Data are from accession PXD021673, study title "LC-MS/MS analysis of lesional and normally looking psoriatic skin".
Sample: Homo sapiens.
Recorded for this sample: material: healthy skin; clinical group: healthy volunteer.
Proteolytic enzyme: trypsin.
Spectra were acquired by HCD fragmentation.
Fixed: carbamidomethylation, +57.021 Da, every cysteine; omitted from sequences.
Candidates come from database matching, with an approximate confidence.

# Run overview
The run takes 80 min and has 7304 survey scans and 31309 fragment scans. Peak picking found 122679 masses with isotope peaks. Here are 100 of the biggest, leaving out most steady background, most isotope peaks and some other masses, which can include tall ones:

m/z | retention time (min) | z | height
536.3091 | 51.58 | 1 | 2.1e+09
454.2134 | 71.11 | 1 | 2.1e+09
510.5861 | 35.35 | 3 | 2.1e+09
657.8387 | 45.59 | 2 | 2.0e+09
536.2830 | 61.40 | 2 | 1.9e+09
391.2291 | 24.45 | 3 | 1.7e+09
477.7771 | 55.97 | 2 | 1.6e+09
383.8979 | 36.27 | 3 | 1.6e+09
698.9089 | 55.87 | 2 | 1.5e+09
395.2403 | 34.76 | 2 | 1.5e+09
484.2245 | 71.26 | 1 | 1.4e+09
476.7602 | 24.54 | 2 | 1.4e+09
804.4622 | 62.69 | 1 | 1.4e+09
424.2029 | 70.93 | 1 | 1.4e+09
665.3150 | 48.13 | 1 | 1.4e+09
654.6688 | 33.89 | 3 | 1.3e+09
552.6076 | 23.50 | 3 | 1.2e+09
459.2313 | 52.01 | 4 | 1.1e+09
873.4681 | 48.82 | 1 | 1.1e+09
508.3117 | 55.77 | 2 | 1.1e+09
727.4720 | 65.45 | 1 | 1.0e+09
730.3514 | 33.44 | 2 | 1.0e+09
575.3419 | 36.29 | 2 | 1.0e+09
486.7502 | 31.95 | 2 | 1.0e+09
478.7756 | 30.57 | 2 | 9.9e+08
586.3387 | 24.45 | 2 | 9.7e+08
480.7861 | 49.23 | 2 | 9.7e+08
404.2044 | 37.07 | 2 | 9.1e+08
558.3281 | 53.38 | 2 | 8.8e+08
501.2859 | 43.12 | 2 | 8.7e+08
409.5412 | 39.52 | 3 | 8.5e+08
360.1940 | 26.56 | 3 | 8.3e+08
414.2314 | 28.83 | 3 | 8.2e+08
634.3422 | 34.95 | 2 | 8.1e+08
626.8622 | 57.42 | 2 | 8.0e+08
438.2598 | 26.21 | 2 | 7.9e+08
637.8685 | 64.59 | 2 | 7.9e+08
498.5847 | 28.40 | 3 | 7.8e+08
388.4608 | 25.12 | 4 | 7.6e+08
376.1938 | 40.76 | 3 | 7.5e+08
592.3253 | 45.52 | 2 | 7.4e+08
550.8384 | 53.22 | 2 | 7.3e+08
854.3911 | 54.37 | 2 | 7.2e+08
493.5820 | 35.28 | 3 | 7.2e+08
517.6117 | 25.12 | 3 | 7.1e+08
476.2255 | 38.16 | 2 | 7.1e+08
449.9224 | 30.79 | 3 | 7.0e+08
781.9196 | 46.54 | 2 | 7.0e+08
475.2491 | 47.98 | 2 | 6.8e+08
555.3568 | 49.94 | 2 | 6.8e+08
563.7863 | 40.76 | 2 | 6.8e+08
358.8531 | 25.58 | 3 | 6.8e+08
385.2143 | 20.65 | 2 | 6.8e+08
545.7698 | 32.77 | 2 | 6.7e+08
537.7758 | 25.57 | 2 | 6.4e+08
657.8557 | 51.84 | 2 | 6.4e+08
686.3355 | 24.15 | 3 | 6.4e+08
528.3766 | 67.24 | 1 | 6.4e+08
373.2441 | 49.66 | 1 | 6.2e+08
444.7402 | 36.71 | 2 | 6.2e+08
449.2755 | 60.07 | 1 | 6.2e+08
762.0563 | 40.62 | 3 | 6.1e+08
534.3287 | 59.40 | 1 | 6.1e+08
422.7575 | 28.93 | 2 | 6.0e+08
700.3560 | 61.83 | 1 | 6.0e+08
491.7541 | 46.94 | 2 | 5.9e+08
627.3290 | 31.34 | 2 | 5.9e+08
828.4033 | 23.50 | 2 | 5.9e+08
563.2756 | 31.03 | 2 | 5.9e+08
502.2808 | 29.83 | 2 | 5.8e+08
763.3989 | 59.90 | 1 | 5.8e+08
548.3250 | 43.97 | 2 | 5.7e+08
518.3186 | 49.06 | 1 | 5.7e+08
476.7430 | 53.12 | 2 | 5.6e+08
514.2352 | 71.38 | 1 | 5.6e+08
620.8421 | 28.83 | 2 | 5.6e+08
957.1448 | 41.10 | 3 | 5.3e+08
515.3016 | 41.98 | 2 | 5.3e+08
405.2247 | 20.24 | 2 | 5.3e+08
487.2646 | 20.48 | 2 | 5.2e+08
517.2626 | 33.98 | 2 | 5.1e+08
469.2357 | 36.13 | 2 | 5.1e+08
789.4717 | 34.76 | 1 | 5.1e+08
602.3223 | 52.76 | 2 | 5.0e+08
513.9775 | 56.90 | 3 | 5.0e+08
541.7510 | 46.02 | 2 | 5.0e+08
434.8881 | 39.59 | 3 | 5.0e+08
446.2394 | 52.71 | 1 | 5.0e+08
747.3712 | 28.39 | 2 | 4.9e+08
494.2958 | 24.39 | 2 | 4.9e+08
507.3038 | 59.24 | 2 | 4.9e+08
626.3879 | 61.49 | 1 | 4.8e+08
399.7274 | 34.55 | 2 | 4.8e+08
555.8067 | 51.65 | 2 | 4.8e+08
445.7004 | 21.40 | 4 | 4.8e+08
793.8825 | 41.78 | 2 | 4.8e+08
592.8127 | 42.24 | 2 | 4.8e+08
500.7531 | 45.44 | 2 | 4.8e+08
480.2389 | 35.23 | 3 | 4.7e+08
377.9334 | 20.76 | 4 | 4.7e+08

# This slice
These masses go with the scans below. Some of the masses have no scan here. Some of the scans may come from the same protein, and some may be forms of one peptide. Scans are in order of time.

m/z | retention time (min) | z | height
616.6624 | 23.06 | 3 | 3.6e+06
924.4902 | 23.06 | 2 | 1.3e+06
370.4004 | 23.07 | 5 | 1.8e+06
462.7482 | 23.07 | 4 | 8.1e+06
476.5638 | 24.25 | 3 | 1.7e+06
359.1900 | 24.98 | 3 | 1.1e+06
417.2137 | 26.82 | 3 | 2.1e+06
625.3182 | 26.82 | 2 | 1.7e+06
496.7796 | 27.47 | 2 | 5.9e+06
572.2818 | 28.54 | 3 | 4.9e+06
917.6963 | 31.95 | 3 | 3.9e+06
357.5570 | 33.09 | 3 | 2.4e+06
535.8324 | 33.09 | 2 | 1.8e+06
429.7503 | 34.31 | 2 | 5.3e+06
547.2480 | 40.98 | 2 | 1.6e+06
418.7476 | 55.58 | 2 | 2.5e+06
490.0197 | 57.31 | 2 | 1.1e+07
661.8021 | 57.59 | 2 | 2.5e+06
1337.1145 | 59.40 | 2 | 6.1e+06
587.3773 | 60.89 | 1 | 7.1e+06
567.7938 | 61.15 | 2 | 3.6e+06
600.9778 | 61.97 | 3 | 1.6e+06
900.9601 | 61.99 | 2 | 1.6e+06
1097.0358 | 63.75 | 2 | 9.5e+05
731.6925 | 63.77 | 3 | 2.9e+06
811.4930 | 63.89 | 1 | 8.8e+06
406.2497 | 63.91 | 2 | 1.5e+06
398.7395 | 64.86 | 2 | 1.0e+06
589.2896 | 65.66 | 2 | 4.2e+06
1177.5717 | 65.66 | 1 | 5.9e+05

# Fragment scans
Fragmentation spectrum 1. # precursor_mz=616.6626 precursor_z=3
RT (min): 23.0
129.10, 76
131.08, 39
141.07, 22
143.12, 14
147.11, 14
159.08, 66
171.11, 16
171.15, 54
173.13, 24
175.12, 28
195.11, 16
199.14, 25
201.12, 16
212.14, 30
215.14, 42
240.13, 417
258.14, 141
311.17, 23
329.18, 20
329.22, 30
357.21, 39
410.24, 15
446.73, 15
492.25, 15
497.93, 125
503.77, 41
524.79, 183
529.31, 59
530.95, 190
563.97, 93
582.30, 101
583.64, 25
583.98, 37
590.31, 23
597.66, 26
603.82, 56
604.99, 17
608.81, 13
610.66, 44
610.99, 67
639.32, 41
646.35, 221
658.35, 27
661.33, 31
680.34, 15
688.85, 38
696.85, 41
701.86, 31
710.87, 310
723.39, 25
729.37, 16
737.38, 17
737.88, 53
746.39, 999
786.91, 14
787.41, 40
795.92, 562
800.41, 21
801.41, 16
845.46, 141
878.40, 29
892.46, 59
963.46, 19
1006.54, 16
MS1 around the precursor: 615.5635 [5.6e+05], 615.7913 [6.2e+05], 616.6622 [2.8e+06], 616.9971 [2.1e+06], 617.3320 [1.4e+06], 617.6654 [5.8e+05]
Best hit: GTVVAEKDRPHEGTRPV, probability 0.99
Peak identities: 131.08 a2, 141.07 b2-H2O, 143.12 internal VA-CO, 159.08 b2, 171.11 internal VA, 171.15 internal VV-CO, 173.13 internal TV-CO, 199.14 internal VV, 201.12 internal TV, 215.14 y2, 240.13 b3-H2O, 258.14 b3, 311.17 internal AEK-H2O, 329.18 internal AEK, 329.22 a4, 357.21 b4, 410.24 b5-H2O, 446.73 y8(2+), 524.79 y9(2+), 529.31 y5, 530.95 y14(3+), 563.97 y15(3+), 582.30 y10(2+), 597.66 y16(3+), 610.66 p-H2O(3+), 610.99 p-NH3(3+), 646.35 y11(2+), 658.35 y6, 688.85 b13(2+), 701.86 y12-H2O(2+), 710.87 y12(2+), 737.38 y13-H2O(2+), 737.88 y13-NH3(2+), 746.39 y13(2+), 786.91 y14-H2O(2+), 787.41 y14-NH3(2+), 795.92 y14(2+), 800.41 b8, 845.46 y15(2+), 892.46 y8

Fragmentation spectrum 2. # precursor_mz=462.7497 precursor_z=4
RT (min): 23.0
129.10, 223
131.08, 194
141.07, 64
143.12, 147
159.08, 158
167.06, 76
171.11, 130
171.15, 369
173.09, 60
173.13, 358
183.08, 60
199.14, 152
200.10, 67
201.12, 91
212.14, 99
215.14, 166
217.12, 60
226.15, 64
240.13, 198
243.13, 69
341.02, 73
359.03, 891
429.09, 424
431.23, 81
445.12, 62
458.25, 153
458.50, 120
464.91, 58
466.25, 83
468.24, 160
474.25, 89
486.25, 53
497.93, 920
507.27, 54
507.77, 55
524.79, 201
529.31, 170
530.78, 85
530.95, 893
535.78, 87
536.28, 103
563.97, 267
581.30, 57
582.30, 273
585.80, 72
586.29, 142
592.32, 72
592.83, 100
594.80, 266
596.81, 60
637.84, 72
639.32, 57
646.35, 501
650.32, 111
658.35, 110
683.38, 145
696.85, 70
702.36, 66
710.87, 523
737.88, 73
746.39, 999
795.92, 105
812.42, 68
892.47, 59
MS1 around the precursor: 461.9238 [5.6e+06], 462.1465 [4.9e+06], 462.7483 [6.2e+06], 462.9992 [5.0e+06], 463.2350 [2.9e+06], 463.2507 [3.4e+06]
The same neutral mass as scan 1, at another charge and at about the same time. Recurring here: that scan's y9(2+), y10(2+), y11(2+), y12(2+), y13(2+), y14(2+), y14(3+) and y15(3+).
Best hit: GTVVAEKDRPHEGTRPV, probability 0.99
Peak identities: 131.08 a2, 141.07 b2-H2O, 143.12 internal VA-CO, 159.08 b2, 171.11 internal VA, 171.15 internal VV-CO, 173.13 internal TV-CO, 199.14 internal VV, 201.12 internal TV, 215.14 y2, 240.13 b3-H2O, 431.23 y11(3+), 458.25 p-H2O(4+), 458.50 p-NH3(4+), 474.25 y12(3+), 497.93 y13(3+), 524.79 y9(2+), 529.31 y5, 530.95 y14(3+), 563.97 y15(3+), 582.30 y10(2+), 637.84 y11-NH3(2+), 646.35 y11(2+), 658.35 y6, 702.36 y12-NH3(2+), 710.87 y12(2+), 737.88 y13-NH3(2+), 746.39 y13(2+), 795.92 y14(2+), 892.47 y8

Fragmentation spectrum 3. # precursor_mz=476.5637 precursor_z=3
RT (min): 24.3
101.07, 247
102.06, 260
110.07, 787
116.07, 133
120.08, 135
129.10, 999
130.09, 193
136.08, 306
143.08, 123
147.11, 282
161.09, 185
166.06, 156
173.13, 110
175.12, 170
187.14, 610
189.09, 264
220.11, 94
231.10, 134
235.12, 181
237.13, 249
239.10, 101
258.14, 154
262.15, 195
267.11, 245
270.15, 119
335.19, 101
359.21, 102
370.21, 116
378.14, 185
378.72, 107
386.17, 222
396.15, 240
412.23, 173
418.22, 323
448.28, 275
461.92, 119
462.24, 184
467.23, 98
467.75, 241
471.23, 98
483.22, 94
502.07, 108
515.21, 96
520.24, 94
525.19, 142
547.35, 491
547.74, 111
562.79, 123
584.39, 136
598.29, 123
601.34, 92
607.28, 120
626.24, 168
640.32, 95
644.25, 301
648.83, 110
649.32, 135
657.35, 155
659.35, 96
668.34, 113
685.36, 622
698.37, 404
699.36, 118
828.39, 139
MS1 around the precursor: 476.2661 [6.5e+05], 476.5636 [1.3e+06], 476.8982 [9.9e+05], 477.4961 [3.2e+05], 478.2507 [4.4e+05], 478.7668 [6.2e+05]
Best hit: TLREQGVEEHET, probability 0.90
Peak identities: 101.07 immonium Q, 102.06 y1-H2O, 110.07 immonium H, 187.14 a2, 231.10 y2-H2O, 378.14 internal EEH-H2O, 386.17 y3, 396.15 internal EEH, 471.23 internal REQG, 515.21 y4, 525.19 internal EEHE, 607.28 y10(2+), 626.24 y5-H2O, 644.25 y5, 668.34 b6-NH3, 685.36 b6

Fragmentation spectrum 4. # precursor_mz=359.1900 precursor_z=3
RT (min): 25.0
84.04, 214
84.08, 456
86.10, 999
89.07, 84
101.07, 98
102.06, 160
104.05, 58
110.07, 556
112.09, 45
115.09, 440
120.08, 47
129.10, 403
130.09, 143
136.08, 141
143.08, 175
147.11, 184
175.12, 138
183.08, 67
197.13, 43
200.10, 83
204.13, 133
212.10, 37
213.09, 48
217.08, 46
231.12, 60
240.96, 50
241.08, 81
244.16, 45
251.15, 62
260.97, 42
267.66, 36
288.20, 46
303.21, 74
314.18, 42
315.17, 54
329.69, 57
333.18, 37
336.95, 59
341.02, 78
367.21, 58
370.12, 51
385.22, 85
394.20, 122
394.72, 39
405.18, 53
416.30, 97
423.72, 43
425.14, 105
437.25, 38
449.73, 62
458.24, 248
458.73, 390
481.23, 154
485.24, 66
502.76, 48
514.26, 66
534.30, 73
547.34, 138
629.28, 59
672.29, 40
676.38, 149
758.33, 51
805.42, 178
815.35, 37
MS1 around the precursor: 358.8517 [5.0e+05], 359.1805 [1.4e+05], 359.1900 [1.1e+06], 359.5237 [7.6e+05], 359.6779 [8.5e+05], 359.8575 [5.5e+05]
Best hit: AAQEEMLRK, probability 0.99
Peak identities: 84.04 immonium E-H2O, 84.08 immonium K-NH3, 86.10 immonium L/I, 101.07 immonium Q, 102.06 immonium E, 104.05 immonium M, 112.09 immonium R-NH3, 115.09 a2, 129.10 y1-H2O, 130.09 y1-NH3, 143.08 b2, 147.11 y1, 200.10 internal AQ, 303.21 y2, 329.69 y5-H2O(2+), 416.30 y3, 458.24 y7-H2O(2+), 458.73 y7-NH3(2+), 502.76 y8(2+), 547.34 y4, 676.38 y5, 805.42 y6

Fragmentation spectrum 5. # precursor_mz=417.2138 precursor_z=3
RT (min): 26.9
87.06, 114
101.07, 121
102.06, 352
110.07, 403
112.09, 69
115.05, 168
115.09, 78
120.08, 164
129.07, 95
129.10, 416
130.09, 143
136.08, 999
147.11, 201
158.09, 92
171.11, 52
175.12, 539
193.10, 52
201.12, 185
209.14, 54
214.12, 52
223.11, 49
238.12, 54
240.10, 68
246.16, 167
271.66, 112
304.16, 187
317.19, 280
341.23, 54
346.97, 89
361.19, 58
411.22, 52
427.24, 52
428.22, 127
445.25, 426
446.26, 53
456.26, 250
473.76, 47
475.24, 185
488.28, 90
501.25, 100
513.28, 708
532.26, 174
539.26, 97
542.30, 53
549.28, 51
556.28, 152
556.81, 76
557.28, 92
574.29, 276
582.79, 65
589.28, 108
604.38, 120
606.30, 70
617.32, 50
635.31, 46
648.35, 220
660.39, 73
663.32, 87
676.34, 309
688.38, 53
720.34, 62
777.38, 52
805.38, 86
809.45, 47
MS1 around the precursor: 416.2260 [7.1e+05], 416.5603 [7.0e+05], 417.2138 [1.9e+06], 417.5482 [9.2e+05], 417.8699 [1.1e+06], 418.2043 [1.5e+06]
Best hit: RIADGYEQAAR, probability 0.99
Peak identities: 101.07 immonium Q, 102.06 immonium E, 112.09 immonium R-NH3, 136.08 immonium Y, 158.09 y1-NH3, 175.12 y1, 246.16 y2, 317.19 y3, 341.23 b3, 427.24 y4-H2O, 428.22 y4-NH3, 445.25 y4, 456.26 b4, 513.28 b5, 556.28 y5-H2O, 574.29 y5, 648.35 a6, 676.34 b6, 777.38 a7, 805.38 b7

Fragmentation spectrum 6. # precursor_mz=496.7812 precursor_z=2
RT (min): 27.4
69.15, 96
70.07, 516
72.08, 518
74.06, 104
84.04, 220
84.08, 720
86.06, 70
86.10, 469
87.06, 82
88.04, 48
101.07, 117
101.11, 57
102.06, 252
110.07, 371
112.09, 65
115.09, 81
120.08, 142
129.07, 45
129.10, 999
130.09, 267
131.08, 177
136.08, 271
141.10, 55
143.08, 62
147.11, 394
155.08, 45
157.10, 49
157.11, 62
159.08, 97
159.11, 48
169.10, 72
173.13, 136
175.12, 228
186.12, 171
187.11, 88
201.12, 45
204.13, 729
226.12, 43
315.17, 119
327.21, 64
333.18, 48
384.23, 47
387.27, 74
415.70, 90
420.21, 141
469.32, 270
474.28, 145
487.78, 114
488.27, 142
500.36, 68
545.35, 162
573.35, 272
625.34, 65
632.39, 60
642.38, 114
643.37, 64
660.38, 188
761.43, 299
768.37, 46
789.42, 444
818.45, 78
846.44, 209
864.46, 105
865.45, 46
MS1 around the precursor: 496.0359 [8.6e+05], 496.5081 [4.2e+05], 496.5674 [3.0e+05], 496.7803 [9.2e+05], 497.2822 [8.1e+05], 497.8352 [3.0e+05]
Best hit: RAVFVSEGK, probability 0.99
Peak identities: 72.08 immonium V, 84.04 immonium E-H2O, 84.08 immonium K-NH3, 101.11 immonium K, 102.06 immonium E, 112.09 immonium R-NH3, 120.08 immonium F, 129.10 y1-H2O, 130.09 y1-NH3, 147.11 y1, 186.12 y2-H2O, 187.11 y2-NH3, 204.13 y2, 315.17 y3-H2O, 327.21 b3, 333.18 y3, 420.21 y4, 474.28 b4, 487.78 p-H2O(2+), 488.27 p-NH3(2+), 545.35 a5, 573.35 b5, 632.39 a6, 642.38 b6-H2O, 660.38 b6, 761.43 a7, 789.42 b7, 818.45 a8, 846.44 b8

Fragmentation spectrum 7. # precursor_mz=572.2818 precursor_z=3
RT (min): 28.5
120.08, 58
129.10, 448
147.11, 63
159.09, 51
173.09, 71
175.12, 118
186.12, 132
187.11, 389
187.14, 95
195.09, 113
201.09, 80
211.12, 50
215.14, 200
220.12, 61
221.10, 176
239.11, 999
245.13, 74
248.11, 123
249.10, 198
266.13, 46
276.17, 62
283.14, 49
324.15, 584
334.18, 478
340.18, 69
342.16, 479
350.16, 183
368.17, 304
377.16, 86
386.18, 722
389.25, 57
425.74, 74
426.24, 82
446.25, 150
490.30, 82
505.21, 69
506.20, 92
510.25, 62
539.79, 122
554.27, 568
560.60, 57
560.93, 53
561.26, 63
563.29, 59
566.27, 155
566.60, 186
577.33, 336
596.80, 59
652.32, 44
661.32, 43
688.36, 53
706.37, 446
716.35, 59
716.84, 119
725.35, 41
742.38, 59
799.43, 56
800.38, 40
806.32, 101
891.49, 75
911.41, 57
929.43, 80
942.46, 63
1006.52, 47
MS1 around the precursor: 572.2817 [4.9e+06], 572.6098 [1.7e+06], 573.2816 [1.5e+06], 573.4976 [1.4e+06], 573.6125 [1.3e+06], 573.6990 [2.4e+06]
Best hit: QHQEWDGKESTITR, probability 0.90
Peak identities: 159.09 immonium W, 175.12 y1, 186.12 y3-H2O(2+), 248.11 b2-H2O, 249.10 b2-NH3, 266.13 b2, 276.17 y2, 377.16 b3-NH3, 389.25 y3, 446.25 y8(2+), 490.30 y4, 505.21 b4-H2O, 506.20 b4-NH3, 566.27 p-H2O(3+), 566.60 p-NH3(3+), 577.33 y5, 596.80 y10(2+), 652.32 y11-H2O(2+), 661.32 y11(2+), 688.36 y6-H2O, 706.37 y6, 716.35 y12-H2O(2+), 716.84 y12-NH3(2+), 725.35 y12(2+), 806.32 b6-H2O, 891.49 y8, 1006.52 y9

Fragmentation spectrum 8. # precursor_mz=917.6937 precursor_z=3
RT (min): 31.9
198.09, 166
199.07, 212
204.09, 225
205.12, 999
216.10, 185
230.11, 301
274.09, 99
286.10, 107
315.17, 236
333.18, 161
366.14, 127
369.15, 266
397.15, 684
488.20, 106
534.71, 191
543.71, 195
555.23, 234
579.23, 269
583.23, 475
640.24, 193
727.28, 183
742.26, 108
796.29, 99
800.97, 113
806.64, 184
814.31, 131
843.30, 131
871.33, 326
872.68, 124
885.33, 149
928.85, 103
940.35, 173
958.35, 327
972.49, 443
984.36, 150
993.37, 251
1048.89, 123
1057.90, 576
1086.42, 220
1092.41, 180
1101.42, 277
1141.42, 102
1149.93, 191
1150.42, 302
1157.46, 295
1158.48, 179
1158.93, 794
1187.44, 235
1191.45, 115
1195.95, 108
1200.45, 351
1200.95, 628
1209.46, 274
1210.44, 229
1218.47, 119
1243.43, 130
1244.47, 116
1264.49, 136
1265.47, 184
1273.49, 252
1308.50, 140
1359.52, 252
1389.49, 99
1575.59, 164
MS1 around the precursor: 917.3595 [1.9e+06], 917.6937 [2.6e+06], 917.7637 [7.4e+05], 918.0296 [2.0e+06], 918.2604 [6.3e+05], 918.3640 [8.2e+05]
Best hit: unidentified

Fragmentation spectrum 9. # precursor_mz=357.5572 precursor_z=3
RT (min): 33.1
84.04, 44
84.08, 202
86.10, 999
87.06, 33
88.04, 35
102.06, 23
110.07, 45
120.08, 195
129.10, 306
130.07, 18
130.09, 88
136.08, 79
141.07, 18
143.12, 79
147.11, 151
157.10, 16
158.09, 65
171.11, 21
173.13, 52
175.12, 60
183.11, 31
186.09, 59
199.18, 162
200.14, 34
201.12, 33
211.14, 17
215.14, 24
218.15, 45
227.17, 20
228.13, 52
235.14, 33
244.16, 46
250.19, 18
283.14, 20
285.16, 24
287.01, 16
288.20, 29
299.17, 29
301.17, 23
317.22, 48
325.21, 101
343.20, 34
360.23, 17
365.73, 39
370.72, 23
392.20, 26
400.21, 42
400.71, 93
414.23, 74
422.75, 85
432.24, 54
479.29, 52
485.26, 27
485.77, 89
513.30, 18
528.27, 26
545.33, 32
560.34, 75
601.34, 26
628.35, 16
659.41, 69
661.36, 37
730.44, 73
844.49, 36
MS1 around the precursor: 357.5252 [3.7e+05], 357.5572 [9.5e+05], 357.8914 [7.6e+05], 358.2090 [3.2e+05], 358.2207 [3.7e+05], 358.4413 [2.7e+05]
Best hit: LINAVKDVAK, probability 0.99
Peak identities: 84.08 immonium K-NH3, 86.10 immonium L/I, 87.06 immonium N, 88.04 immonium D, 129.10 y1-H2O, 130.09 y1-NH3, 143.12 internal AV-CO, 147.11 y1, 158.09 internal NA-CO, 171.11 internal AV, 186.09 internal NA, 199.18 a2, 200.14 y2-H2O, 201.12 y2-NH3, 218.15 y2, 227.17 b2, 228.13 internal IN, 285.16 internal NAV, 299.17 internal INA, 317.22 y3, 365.73 y7(2+), 414.23 y4-H2O, 422.75 y8(2+), 432.24 y4, 479.29 y9(2+), 560.34 y5, 659.41 y6, 730.44 y7, 844.49 y8

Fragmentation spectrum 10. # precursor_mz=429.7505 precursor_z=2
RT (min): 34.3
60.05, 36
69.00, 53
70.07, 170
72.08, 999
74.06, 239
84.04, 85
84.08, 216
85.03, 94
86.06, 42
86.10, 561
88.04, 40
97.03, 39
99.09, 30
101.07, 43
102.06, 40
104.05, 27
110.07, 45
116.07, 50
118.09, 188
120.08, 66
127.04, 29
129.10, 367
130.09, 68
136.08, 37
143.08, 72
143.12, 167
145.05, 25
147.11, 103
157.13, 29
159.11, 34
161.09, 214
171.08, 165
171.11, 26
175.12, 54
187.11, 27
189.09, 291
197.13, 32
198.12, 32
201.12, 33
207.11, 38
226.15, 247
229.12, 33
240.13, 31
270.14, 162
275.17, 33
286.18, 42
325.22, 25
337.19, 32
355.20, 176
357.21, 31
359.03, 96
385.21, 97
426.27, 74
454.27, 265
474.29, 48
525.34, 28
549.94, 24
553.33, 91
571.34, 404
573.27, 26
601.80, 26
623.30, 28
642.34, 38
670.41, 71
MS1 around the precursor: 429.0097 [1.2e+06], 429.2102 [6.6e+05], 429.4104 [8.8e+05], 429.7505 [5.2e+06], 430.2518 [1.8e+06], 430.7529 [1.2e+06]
Best hit: TSVPKEVV, probability 0.98
Peak identities: 60.05 immonium S, 70.07 immonium P, 72.08 immonium V, 74.06 a1, 84.04 immonium E-H2O, 84.08 immonium K-NH3, 102.06 immonium E, 118.09 y1, 159.11 internal SV-CO, 161.09 a2, 171.08 b2-H2O, 187.11 internal SV, 189.09 b2, 197.13 internal VP, 201.12 internal EV-CO, 226.15 internal PK, 229.12 internal EV, 270.14 b3-H2O, 286.18 y5(2+), 325.22 internal VPK, 337.19 internal PKE-H2O, 355.20 internal PKE, 357.21 a4, 385.21 b4, 454.27 internal VPKE, 474.29 y4, 553.33 y5-H2O, 571.34 y5, 642.34 b6, 670.41 y6

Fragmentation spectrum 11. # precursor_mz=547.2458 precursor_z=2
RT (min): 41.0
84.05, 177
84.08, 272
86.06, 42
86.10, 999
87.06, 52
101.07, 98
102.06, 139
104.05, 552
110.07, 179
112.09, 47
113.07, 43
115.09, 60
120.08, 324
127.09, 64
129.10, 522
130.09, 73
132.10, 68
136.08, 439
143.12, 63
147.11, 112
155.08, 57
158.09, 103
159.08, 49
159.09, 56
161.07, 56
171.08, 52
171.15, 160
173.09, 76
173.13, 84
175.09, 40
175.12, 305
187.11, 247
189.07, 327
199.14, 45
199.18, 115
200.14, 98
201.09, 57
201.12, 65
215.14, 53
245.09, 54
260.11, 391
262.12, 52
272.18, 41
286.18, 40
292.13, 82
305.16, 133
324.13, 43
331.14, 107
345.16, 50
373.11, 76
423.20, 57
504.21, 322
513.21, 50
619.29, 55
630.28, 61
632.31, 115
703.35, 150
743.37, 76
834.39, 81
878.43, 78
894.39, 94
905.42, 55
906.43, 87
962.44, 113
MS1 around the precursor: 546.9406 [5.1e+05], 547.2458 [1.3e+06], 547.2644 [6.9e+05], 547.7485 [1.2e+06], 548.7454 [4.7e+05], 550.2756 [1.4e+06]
Best hit: MGAMAKPDCI, probability 0.99
Peak identities: 84.08 immonium K-NH3, 86.10 immonium L/I, 104.05 immonium M, 132.10 y1, 161.07 a2, 189.07 b2, 260.11 b3, 292.13 y2, 331.14 internal GAMA, 504.21 y4, 632.31 y5, 703.35 y6, 834.39 y7, 905.42 y8, 962.44 y9

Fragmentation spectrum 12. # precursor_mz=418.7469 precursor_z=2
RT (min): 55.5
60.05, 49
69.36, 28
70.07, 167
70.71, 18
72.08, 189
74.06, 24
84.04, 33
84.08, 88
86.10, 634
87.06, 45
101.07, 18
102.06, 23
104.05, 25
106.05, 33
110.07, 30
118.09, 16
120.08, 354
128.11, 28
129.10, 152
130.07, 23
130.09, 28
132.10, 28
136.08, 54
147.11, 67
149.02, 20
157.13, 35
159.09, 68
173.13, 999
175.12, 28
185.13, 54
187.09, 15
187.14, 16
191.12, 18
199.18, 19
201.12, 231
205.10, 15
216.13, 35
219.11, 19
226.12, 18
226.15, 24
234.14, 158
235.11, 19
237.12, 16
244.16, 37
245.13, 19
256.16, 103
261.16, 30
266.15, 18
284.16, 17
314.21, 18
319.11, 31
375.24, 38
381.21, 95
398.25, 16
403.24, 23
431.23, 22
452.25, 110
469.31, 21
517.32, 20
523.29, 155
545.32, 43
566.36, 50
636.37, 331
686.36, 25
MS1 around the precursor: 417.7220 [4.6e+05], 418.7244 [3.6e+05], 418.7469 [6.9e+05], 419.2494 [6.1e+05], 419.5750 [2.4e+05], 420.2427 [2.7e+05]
Best hit: SILAAFSK, probability 0.99
Peak identities: 60.05 a1, 84.08 immonium K-NH3, 86.10 immonium L/I, 120.08 immonium F, 129.10 y1-H2O, 130.09 y1-NH3, 147.11 y1, 157.13 internal LA-CO, 173.13 a2, 185.13 internal LA, 191.12 internal AF-CO, 201.12 b2, 216.13 y2-H2O, 219.11 internal AF, 234.14 y2, 235.11 internal FS, 256.16 internal LAA, 314.21 b3, 381.21 y3, 403.24 internal LAAF, 452.25 y4, 523.29 y5, 636.37 y6

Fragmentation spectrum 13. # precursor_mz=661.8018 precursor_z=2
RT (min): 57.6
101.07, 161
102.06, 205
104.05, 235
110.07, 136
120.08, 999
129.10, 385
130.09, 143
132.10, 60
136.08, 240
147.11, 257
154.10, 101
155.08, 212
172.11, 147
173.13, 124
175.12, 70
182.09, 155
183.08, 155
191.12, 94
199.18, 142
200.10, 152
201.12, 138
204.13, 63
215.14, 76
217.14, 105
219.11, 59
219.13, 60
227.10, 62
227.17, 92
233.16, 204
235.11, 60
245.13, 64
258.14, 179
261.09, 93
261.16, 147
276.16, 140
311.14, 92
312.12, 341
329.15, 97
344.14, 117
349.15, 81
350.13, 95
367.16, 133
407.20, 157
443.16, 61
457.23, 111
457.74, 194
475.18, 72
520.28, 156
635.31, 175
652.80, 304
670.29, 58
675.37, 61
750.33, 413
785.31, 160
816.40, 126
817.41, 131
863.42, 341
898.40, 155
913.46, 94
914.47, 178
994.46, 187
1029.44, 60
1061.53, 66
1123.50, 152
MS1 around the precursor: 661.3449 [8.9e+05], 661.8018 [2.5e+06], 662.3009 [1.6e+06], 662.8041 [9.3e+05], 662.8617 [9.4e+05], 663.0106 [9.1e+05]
Best hit: QAEMLDDLMEK, probability 0.99
Peak identities: 101.07 a1, 102.06 immonium E, 104.05 immonium M, 129.10 y1-H2O, 130.09 y1-NH3, 147.11 y1, 172.11 a2, 182.09 b2-H2O, 183.08 b2-NH3, 200.10 b2, 258.14 y2-H2O, 261.09 internal EM, 276.16 y2, 311.14 b3-H2O, 312.12 b3-NH3, 329.15 b3, 344.14 internal LDD, 367.16 y6-NH3(2+), 407.20 y3, 443.16 b4-NH3, 457.23 internal LDDL, 475.18 internal MLDD, 520.28 y4, 635.31 y5, 652.80 p-H2O(2+), 670.29 b6-H2O, 750.33 y6, 785.31 b7-H2O, 863.42 y7, 898.40 b8-H2O, 994.46 y8, 1029.44 b9-H2O, 1123.50 y9

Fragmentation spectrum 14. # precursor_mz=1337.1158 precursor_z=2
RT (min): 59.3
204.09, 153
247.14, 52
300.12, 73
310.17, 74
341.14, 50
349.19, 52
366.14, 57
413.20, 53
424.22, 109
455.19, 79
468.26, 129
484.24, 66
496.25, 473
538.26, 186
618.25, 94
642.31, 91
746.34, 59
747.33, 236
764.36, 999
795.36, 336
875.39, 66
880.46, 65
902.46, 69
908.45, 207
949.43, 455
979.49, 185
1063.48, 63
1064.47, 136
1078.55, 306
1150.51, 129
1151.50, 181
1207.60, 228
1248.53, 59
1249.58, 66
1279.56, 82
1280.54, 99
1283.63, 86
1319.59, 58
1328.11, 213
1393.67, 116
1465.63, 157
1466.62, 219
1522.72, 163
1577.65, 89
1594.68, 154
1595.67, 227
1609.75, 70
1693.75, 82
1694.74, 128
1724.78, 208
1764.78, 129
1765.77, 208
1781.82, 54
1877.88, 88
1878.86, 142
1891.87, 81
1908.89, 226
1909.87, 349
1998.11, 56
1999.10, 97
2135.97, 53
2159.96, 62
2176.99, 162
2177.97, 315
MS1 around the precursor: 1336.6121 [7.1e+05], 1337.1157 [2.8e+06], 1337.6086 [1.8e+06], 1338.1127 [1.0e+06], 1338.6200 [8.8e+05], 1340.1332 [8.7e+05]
Best hit: unknown

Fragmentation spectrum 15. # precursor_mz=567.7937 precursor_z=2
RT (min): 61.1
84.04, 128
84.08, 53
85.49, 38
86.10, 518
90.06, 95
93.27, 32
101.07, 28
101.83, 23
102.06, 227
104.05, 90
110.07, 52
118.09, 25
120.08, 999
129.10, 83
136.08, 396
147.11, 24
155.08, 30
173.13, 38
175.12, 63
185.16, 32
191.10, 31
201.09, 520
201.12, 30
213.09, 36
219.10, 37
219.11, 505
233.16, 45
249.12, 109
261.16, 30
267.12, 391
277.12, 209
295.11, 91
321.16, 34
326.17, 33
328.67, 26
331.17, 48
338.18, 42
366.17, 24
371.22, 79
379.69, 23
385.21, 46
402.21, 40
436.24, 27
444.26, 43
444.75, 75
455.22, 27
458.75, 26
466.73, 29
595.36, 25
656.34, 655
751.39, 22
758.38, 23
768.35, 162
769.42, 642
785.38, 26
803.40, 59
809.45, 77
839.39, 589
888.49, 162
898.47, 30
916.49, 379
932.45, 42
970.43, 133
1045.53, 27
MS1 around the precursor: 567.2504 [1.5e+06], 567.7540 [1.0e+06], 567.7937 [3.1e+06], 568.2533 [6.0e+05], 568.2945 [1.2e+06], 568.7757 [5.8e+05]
Best hit: SSRLPDIFEA, probability 0.99
Peak identities: 84.04 immonium E-H2O, 86.10 immonium L/I, 90.06 y1, 102.06 immonium E, 120.08 immonium F, 201.09 y2-H2O, 213.09 internal PD, 219.10 y2, 233.16 internal IF-CO, 249.12 internal FE-CO, 261.16 internal IF, 277.12 internal FE, 326.17 internal LPD, 328.67 b6(2+), 331.17 b3, 366.17 y3, 385.21 b7(2+), 444.26 b4, 458.75 b8(2+), 656.34 b6, 769.42 b7, 888.49 a8, 898.47 b8-H2O, 916.49 b8, 1045.53 b9

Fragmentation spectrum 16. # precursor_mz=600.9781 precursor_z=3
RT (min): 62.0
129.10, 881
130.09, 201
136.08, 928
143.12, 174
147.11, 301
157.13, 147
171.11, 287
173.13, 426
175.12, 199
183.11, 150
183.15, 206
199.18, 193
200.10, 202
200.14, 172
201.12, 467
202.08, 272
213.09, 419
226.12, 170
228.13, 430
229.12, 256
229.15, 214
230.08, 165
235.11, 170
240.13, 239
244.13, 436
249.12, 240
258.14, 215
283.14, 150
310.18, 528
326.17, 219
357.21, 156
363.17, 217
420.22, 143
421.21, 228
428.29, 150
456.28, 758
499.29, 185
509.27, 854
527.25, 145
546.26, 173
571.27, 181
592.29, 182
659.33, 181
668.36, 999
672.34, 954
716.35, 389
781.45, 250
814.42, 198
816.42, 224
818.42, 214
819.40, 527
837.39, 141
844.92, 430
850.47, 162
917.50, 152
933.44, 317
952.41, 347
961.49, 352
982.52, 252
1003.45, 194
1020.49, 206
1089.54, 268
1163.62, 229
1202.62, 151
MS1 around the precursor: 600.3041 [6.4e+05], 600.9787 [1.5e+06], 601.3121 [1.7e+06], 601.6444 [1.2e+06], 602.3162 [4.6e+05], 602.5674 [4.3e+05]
Best hit: KDLVPDLSNFYAQYK, probability 0.99
Peak identities: 129.10 y1-H2O, 130.09 y1-NH3, 136.08 immonium Y, 147.11 y1, 173.13 internal LS-CO, 183.11 internal LS-H2O, 200.10 internal AQ, 201.12 internal LS, 202.08 internal SN, 213.09 internal PD, 226.12 b2-H2O, 229.12 internal DL, 235.11 internal YA, 244.13 b2, 310.18 y2, 326.17 b6-NH3(2+), 357.21 b3, 363.17 internal YAQ, 420.22 y3-H2O, 421.21 y3-NH3, 428.29 a4, 456.28 b4, 509.27 y4, 527.25 internal PDLSN, 668.36 b6, 672.34 y5, 819.40 y6, 850.47 b8-H2O, 933.44 y7, 982.52 b9, 1003.45 y8-NH3, 1020.49 y8

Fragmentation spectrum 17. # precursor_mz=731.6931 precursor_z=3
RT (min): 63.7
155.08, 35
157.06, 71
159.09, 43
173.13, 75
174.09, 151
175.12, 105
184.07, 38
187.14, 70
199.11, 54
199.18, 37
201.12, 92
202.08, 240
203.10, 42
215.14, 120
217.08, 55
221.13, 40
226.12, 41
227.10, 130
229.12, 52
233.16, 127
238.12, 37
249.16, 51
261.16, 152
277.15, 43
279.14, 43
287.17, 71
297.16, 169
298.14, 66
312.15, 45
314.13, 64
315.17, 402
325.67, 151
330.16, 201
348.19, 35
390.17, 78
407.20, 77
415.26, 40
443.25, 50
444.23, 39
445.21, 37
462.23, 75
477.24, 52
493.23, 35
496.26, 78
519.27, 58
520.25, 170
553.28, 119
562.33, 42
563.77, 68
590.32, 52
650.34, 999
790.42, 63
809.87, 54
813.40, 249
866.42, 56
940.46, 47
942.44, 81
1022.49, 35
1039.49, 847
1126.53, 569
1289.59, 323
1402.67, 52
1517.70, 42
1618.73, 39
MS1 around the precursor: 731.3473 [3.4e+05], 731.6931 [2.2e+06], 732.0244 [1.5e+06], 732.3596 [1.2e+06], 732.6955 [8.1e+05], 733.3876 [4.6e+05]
Best hit: NSLFLTDLYSPEYPGPSHR, probability 0.99
Peak identities: 155.08 internal PG, 173.13 internal SL-CO, 174.09 a2, 175.12 y1, 184.07 b2-H2O, 187.14 internal LT-CO, 199.11 internal PE-CO, 201.12 internal SL, 202.08 b2, 215.14 internal LT, 217.08 internal TD, 227.10 internal PE, 229.12 internal DL, 233.16 internal LF-CO, 249.16 internal LY-CO, 261.16 internal LF, 277.15 internal LY, 287.17 a3, 297.16 b3-H2O, 298.14 b3-NH3, 314.13 internal SPE, 315.17 b3, 325.67 y6(2+), 330.16 internal LTD, 348.19 internal SLF, 390.17 internal PEY, 407.20 y7(2+), 445.21 b4-NH3, 462.23 b4, 493.23 internal TDLY, 496.26 y4, 520.25 y9(2+), 553.28 y5, 563.77 y10(2+), 650.34 y6, 809.87 y14(2+), 813.40 y7, 866.42 y15(2+), 942.44 y8, 1039.49 y9, 1126.53 y10, 1289.59 y11, 1402.67 y12, 1517.70 y13

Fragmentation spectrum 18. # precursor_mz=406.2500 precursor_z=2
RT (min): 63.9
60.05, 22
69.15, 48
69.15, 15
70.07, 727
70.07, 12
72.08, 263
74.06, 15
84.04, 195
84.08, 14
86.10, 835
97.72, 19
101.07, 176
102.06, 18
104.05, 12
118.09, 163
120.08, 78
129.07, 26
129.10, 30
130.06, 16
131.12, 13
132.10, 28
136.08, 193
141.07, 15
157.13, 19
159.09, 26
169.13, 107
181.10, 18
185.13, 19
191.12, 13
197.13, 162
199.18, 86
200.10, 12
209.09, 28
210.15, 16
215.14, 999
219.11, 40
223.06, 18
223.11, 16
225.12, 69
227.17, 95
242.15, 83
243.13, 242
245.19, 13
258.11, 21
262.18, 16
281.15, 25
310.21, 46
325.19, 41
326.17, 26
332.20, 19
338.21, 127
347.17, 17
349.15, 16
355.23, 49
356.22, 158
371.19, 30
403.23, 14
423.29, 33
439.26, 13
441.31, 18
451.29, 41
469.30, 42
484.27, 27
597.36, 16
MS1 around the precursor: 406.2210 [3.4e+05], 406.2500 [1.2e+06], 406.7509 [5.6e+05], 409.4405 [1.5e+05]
Best hit: ELLLQPV, probability 0.95
Peak identities: 70.07 immonium P, 72.08 immonium V, 84.04 immonium E-H2O, 86.10 immonium L/I, 101.07 immonium Q, 102.06 a1, 118.09 y1, 197.13 y2-H2O, 199.18 internal LL-CO, 215.14 y2, 225.12 b2-H2O, 227.17 internal LL, 242.15 internal LQ, 243.13 b2, 325.19 y3-H2O, 326.17 y3-NH3, 338.21 b3-H2O, 355.23 internal LLQ, 356.22 b3, 439.26 y4-NH3, 441.31 a4, 451.29 b4-H2O, 469.30 b4, 597.36 b5

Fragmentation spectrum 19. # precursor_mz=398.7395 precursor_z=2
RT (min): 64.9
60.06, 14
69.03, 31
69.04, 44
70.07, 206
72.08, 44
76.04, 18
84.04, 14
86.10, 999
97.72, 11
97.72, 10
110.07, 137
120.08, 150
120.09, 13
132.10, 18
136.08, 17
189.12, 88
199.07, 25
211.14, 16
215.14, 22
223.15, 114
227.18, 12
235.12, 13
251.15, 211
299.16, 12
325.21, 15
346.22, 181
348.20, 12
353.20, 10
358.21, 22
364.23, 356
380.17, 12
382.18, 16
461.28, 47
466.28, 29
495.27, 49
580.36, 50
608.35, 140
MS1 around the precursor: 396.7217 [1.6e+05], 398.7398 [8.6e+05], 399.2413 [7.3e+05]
Best hit: HIIPFLG, probability 0.90
Peak identities: 70.07 immonium P, 76.04 y1, 86.10 immonium L/I, 110.07 immonium H, 120.08 immonium F, 189.12 y2, 211.14 internal IP, 223.15 a2, 227.18 internal II, 251.15 b2, 346.22 b3-H2O, 358.21 internal IPF, 364.23 b3, 461.28 b4, 580.36 a5, 608.35 b5

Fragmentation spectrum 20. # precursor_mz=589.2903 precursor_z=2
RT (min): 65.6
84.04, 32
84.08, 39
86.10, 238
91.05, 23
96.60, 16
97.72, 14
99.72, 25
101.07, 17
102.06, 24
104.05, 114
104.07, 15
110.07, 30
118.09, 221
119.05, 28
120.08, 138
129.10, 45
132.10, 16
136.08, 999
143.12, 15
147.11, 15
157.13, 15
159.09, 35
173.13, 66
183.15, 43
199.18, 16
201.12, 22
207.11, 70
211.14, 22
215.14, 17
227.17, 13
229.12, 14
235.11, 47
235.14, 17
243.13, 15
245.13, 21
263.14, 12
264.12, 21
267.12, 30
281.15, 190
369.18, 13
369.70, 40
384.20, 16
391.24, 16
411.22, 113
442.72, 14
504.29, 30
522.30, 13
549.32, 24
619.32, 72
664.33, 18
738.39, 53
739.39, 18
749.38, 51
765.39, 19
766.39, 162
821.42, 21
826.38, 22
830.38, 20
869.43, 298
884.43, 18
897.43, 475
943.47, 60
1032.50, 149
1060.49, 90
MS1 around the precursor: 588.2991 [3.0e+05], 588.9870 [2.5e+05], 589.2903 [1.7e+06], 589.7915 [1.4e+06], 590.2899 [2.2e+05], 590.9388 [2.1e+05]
Best hit: AYLRDFMYV, probability 0.99
Peak identities: 86.10 immonium L/I, 104.05 immonium M, 118.09 y1, 120.08 immonium F, 136.08 immonium Y, 207.11 a2, 235.11 b2, 263.14 y2-H2O, 281.15 y2, 504.29 b4, 619.32 b5, 738.39 a6, 766.39 b6, 830.38 y6, 869.43 a7, 897.43 b7, 943.47 y7, 1032.50 a8, 1060.49 b8

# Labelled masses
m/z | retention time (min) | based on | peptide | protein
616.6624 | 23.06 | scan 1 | GTVVAEKDRPHEGTRPV | CORO1A
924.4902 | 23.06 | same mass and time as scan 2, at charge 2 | GTVVAEKDRPHEGTRPV | CORO1A
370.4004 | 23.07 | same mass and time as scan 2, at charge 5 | GTVVAEKDRPHEGTRPV | CORO1A
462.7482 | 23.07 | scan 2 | GTVVAEKDRPHEGTRPV | CORO1A
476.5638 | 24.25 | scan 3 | TLREQGVEEHET | TLN1
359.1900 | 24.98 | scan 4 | AAQEEMLRK | TLN1
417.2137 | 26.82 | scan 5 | RIADGYEQAAR | CCT5
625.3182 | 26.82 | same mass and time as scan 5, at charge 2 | RIADGYEQAAR | CCT5
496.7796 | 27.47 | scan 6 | RAVFVSEGK | CORO1A
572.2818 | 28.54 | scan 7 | QHQEWDGKESTITR | FABP5 (or a close relative)
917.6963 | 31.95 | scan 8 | not assigned | -
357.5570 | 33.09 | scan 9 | LINAVKDVAK | TLN1
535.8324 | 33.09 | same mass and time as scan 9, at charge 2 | LINAVKDVAK | TLN1
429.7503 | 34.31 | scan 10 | TSVPKEVV | HADHB
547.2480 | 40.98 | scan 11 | MGAMAKPDCI | FABP5 (or a close relative)
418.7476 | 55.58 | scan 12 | SILAAFSK | AK2
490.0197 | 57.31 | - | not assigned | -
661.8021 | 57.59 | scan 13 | QAEMLDDLMEK | AK2
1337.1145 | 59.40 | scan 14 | not assigned | -
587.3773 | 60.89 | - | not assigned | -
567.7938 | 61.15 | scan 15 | SSRLPDIFEA | KRT7 (or a close relative)
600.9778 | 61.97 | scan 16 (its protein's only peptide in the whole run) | KDLVPDLSNFYAQYK | SDHB (rests on one peptide)
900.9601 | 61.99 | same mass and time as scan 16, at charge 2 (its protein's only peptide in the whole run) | KDLVPDLSNFYAQYK | SDHB (rests on one peptide)
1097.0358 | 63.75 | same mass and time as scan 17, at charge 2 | NSLFLTDLYSPEYPGPSHR | SEPTIN7
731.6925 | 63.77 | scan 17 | NSLFLTDLYSPEYPGPSHR | SEPTIN7
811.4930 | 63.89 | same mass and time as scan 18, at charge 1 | ELLLQPV | ARPC4
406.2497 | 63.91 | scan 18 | ELLLQPV | ARPC4
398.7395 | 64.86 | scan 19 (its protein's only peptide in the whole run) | HIIPFLG | PPT1 (rests on one peptide)
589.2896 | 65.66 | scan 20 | AYLRDFMYV | HADHB
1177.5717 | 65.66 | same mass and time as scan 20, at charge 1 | AYLRDFMYV | HADHB

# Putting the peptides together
- Scans 1, 2 and 6: 2 peptides of Coronin-1A (CORO1A, P31146). These scans cover residues 208-233 of its 461 residues.
- Scans 3, 4 and 9: 3 peptides of Talin-1 (TLN1, Q9Y490). These scans cover residues 179-190, 2080-2089 and 2503-2511 of its 2541 residues.
- Scans 7 and 11: 2 peptides of Fatty acid-binding protein 5 (FABP5, Q01469). These scans cover residues 35-44 and 96-109 of its 135 residues. Each could also come from a close relative.
- Scans 10 and 20: 2 peptides of Trifunctional enzyme subunit beta, mitochondrial (HADHB, P55084). These scans cover residues 91-98 and 335-343 of its 474 residues.
- Scans 12 and 13: 2 peptides of Adenylate kinase 2, mitochondrial (AK2, P54819). These scans cover residues 107-117 and 222-229 of its 239 residues.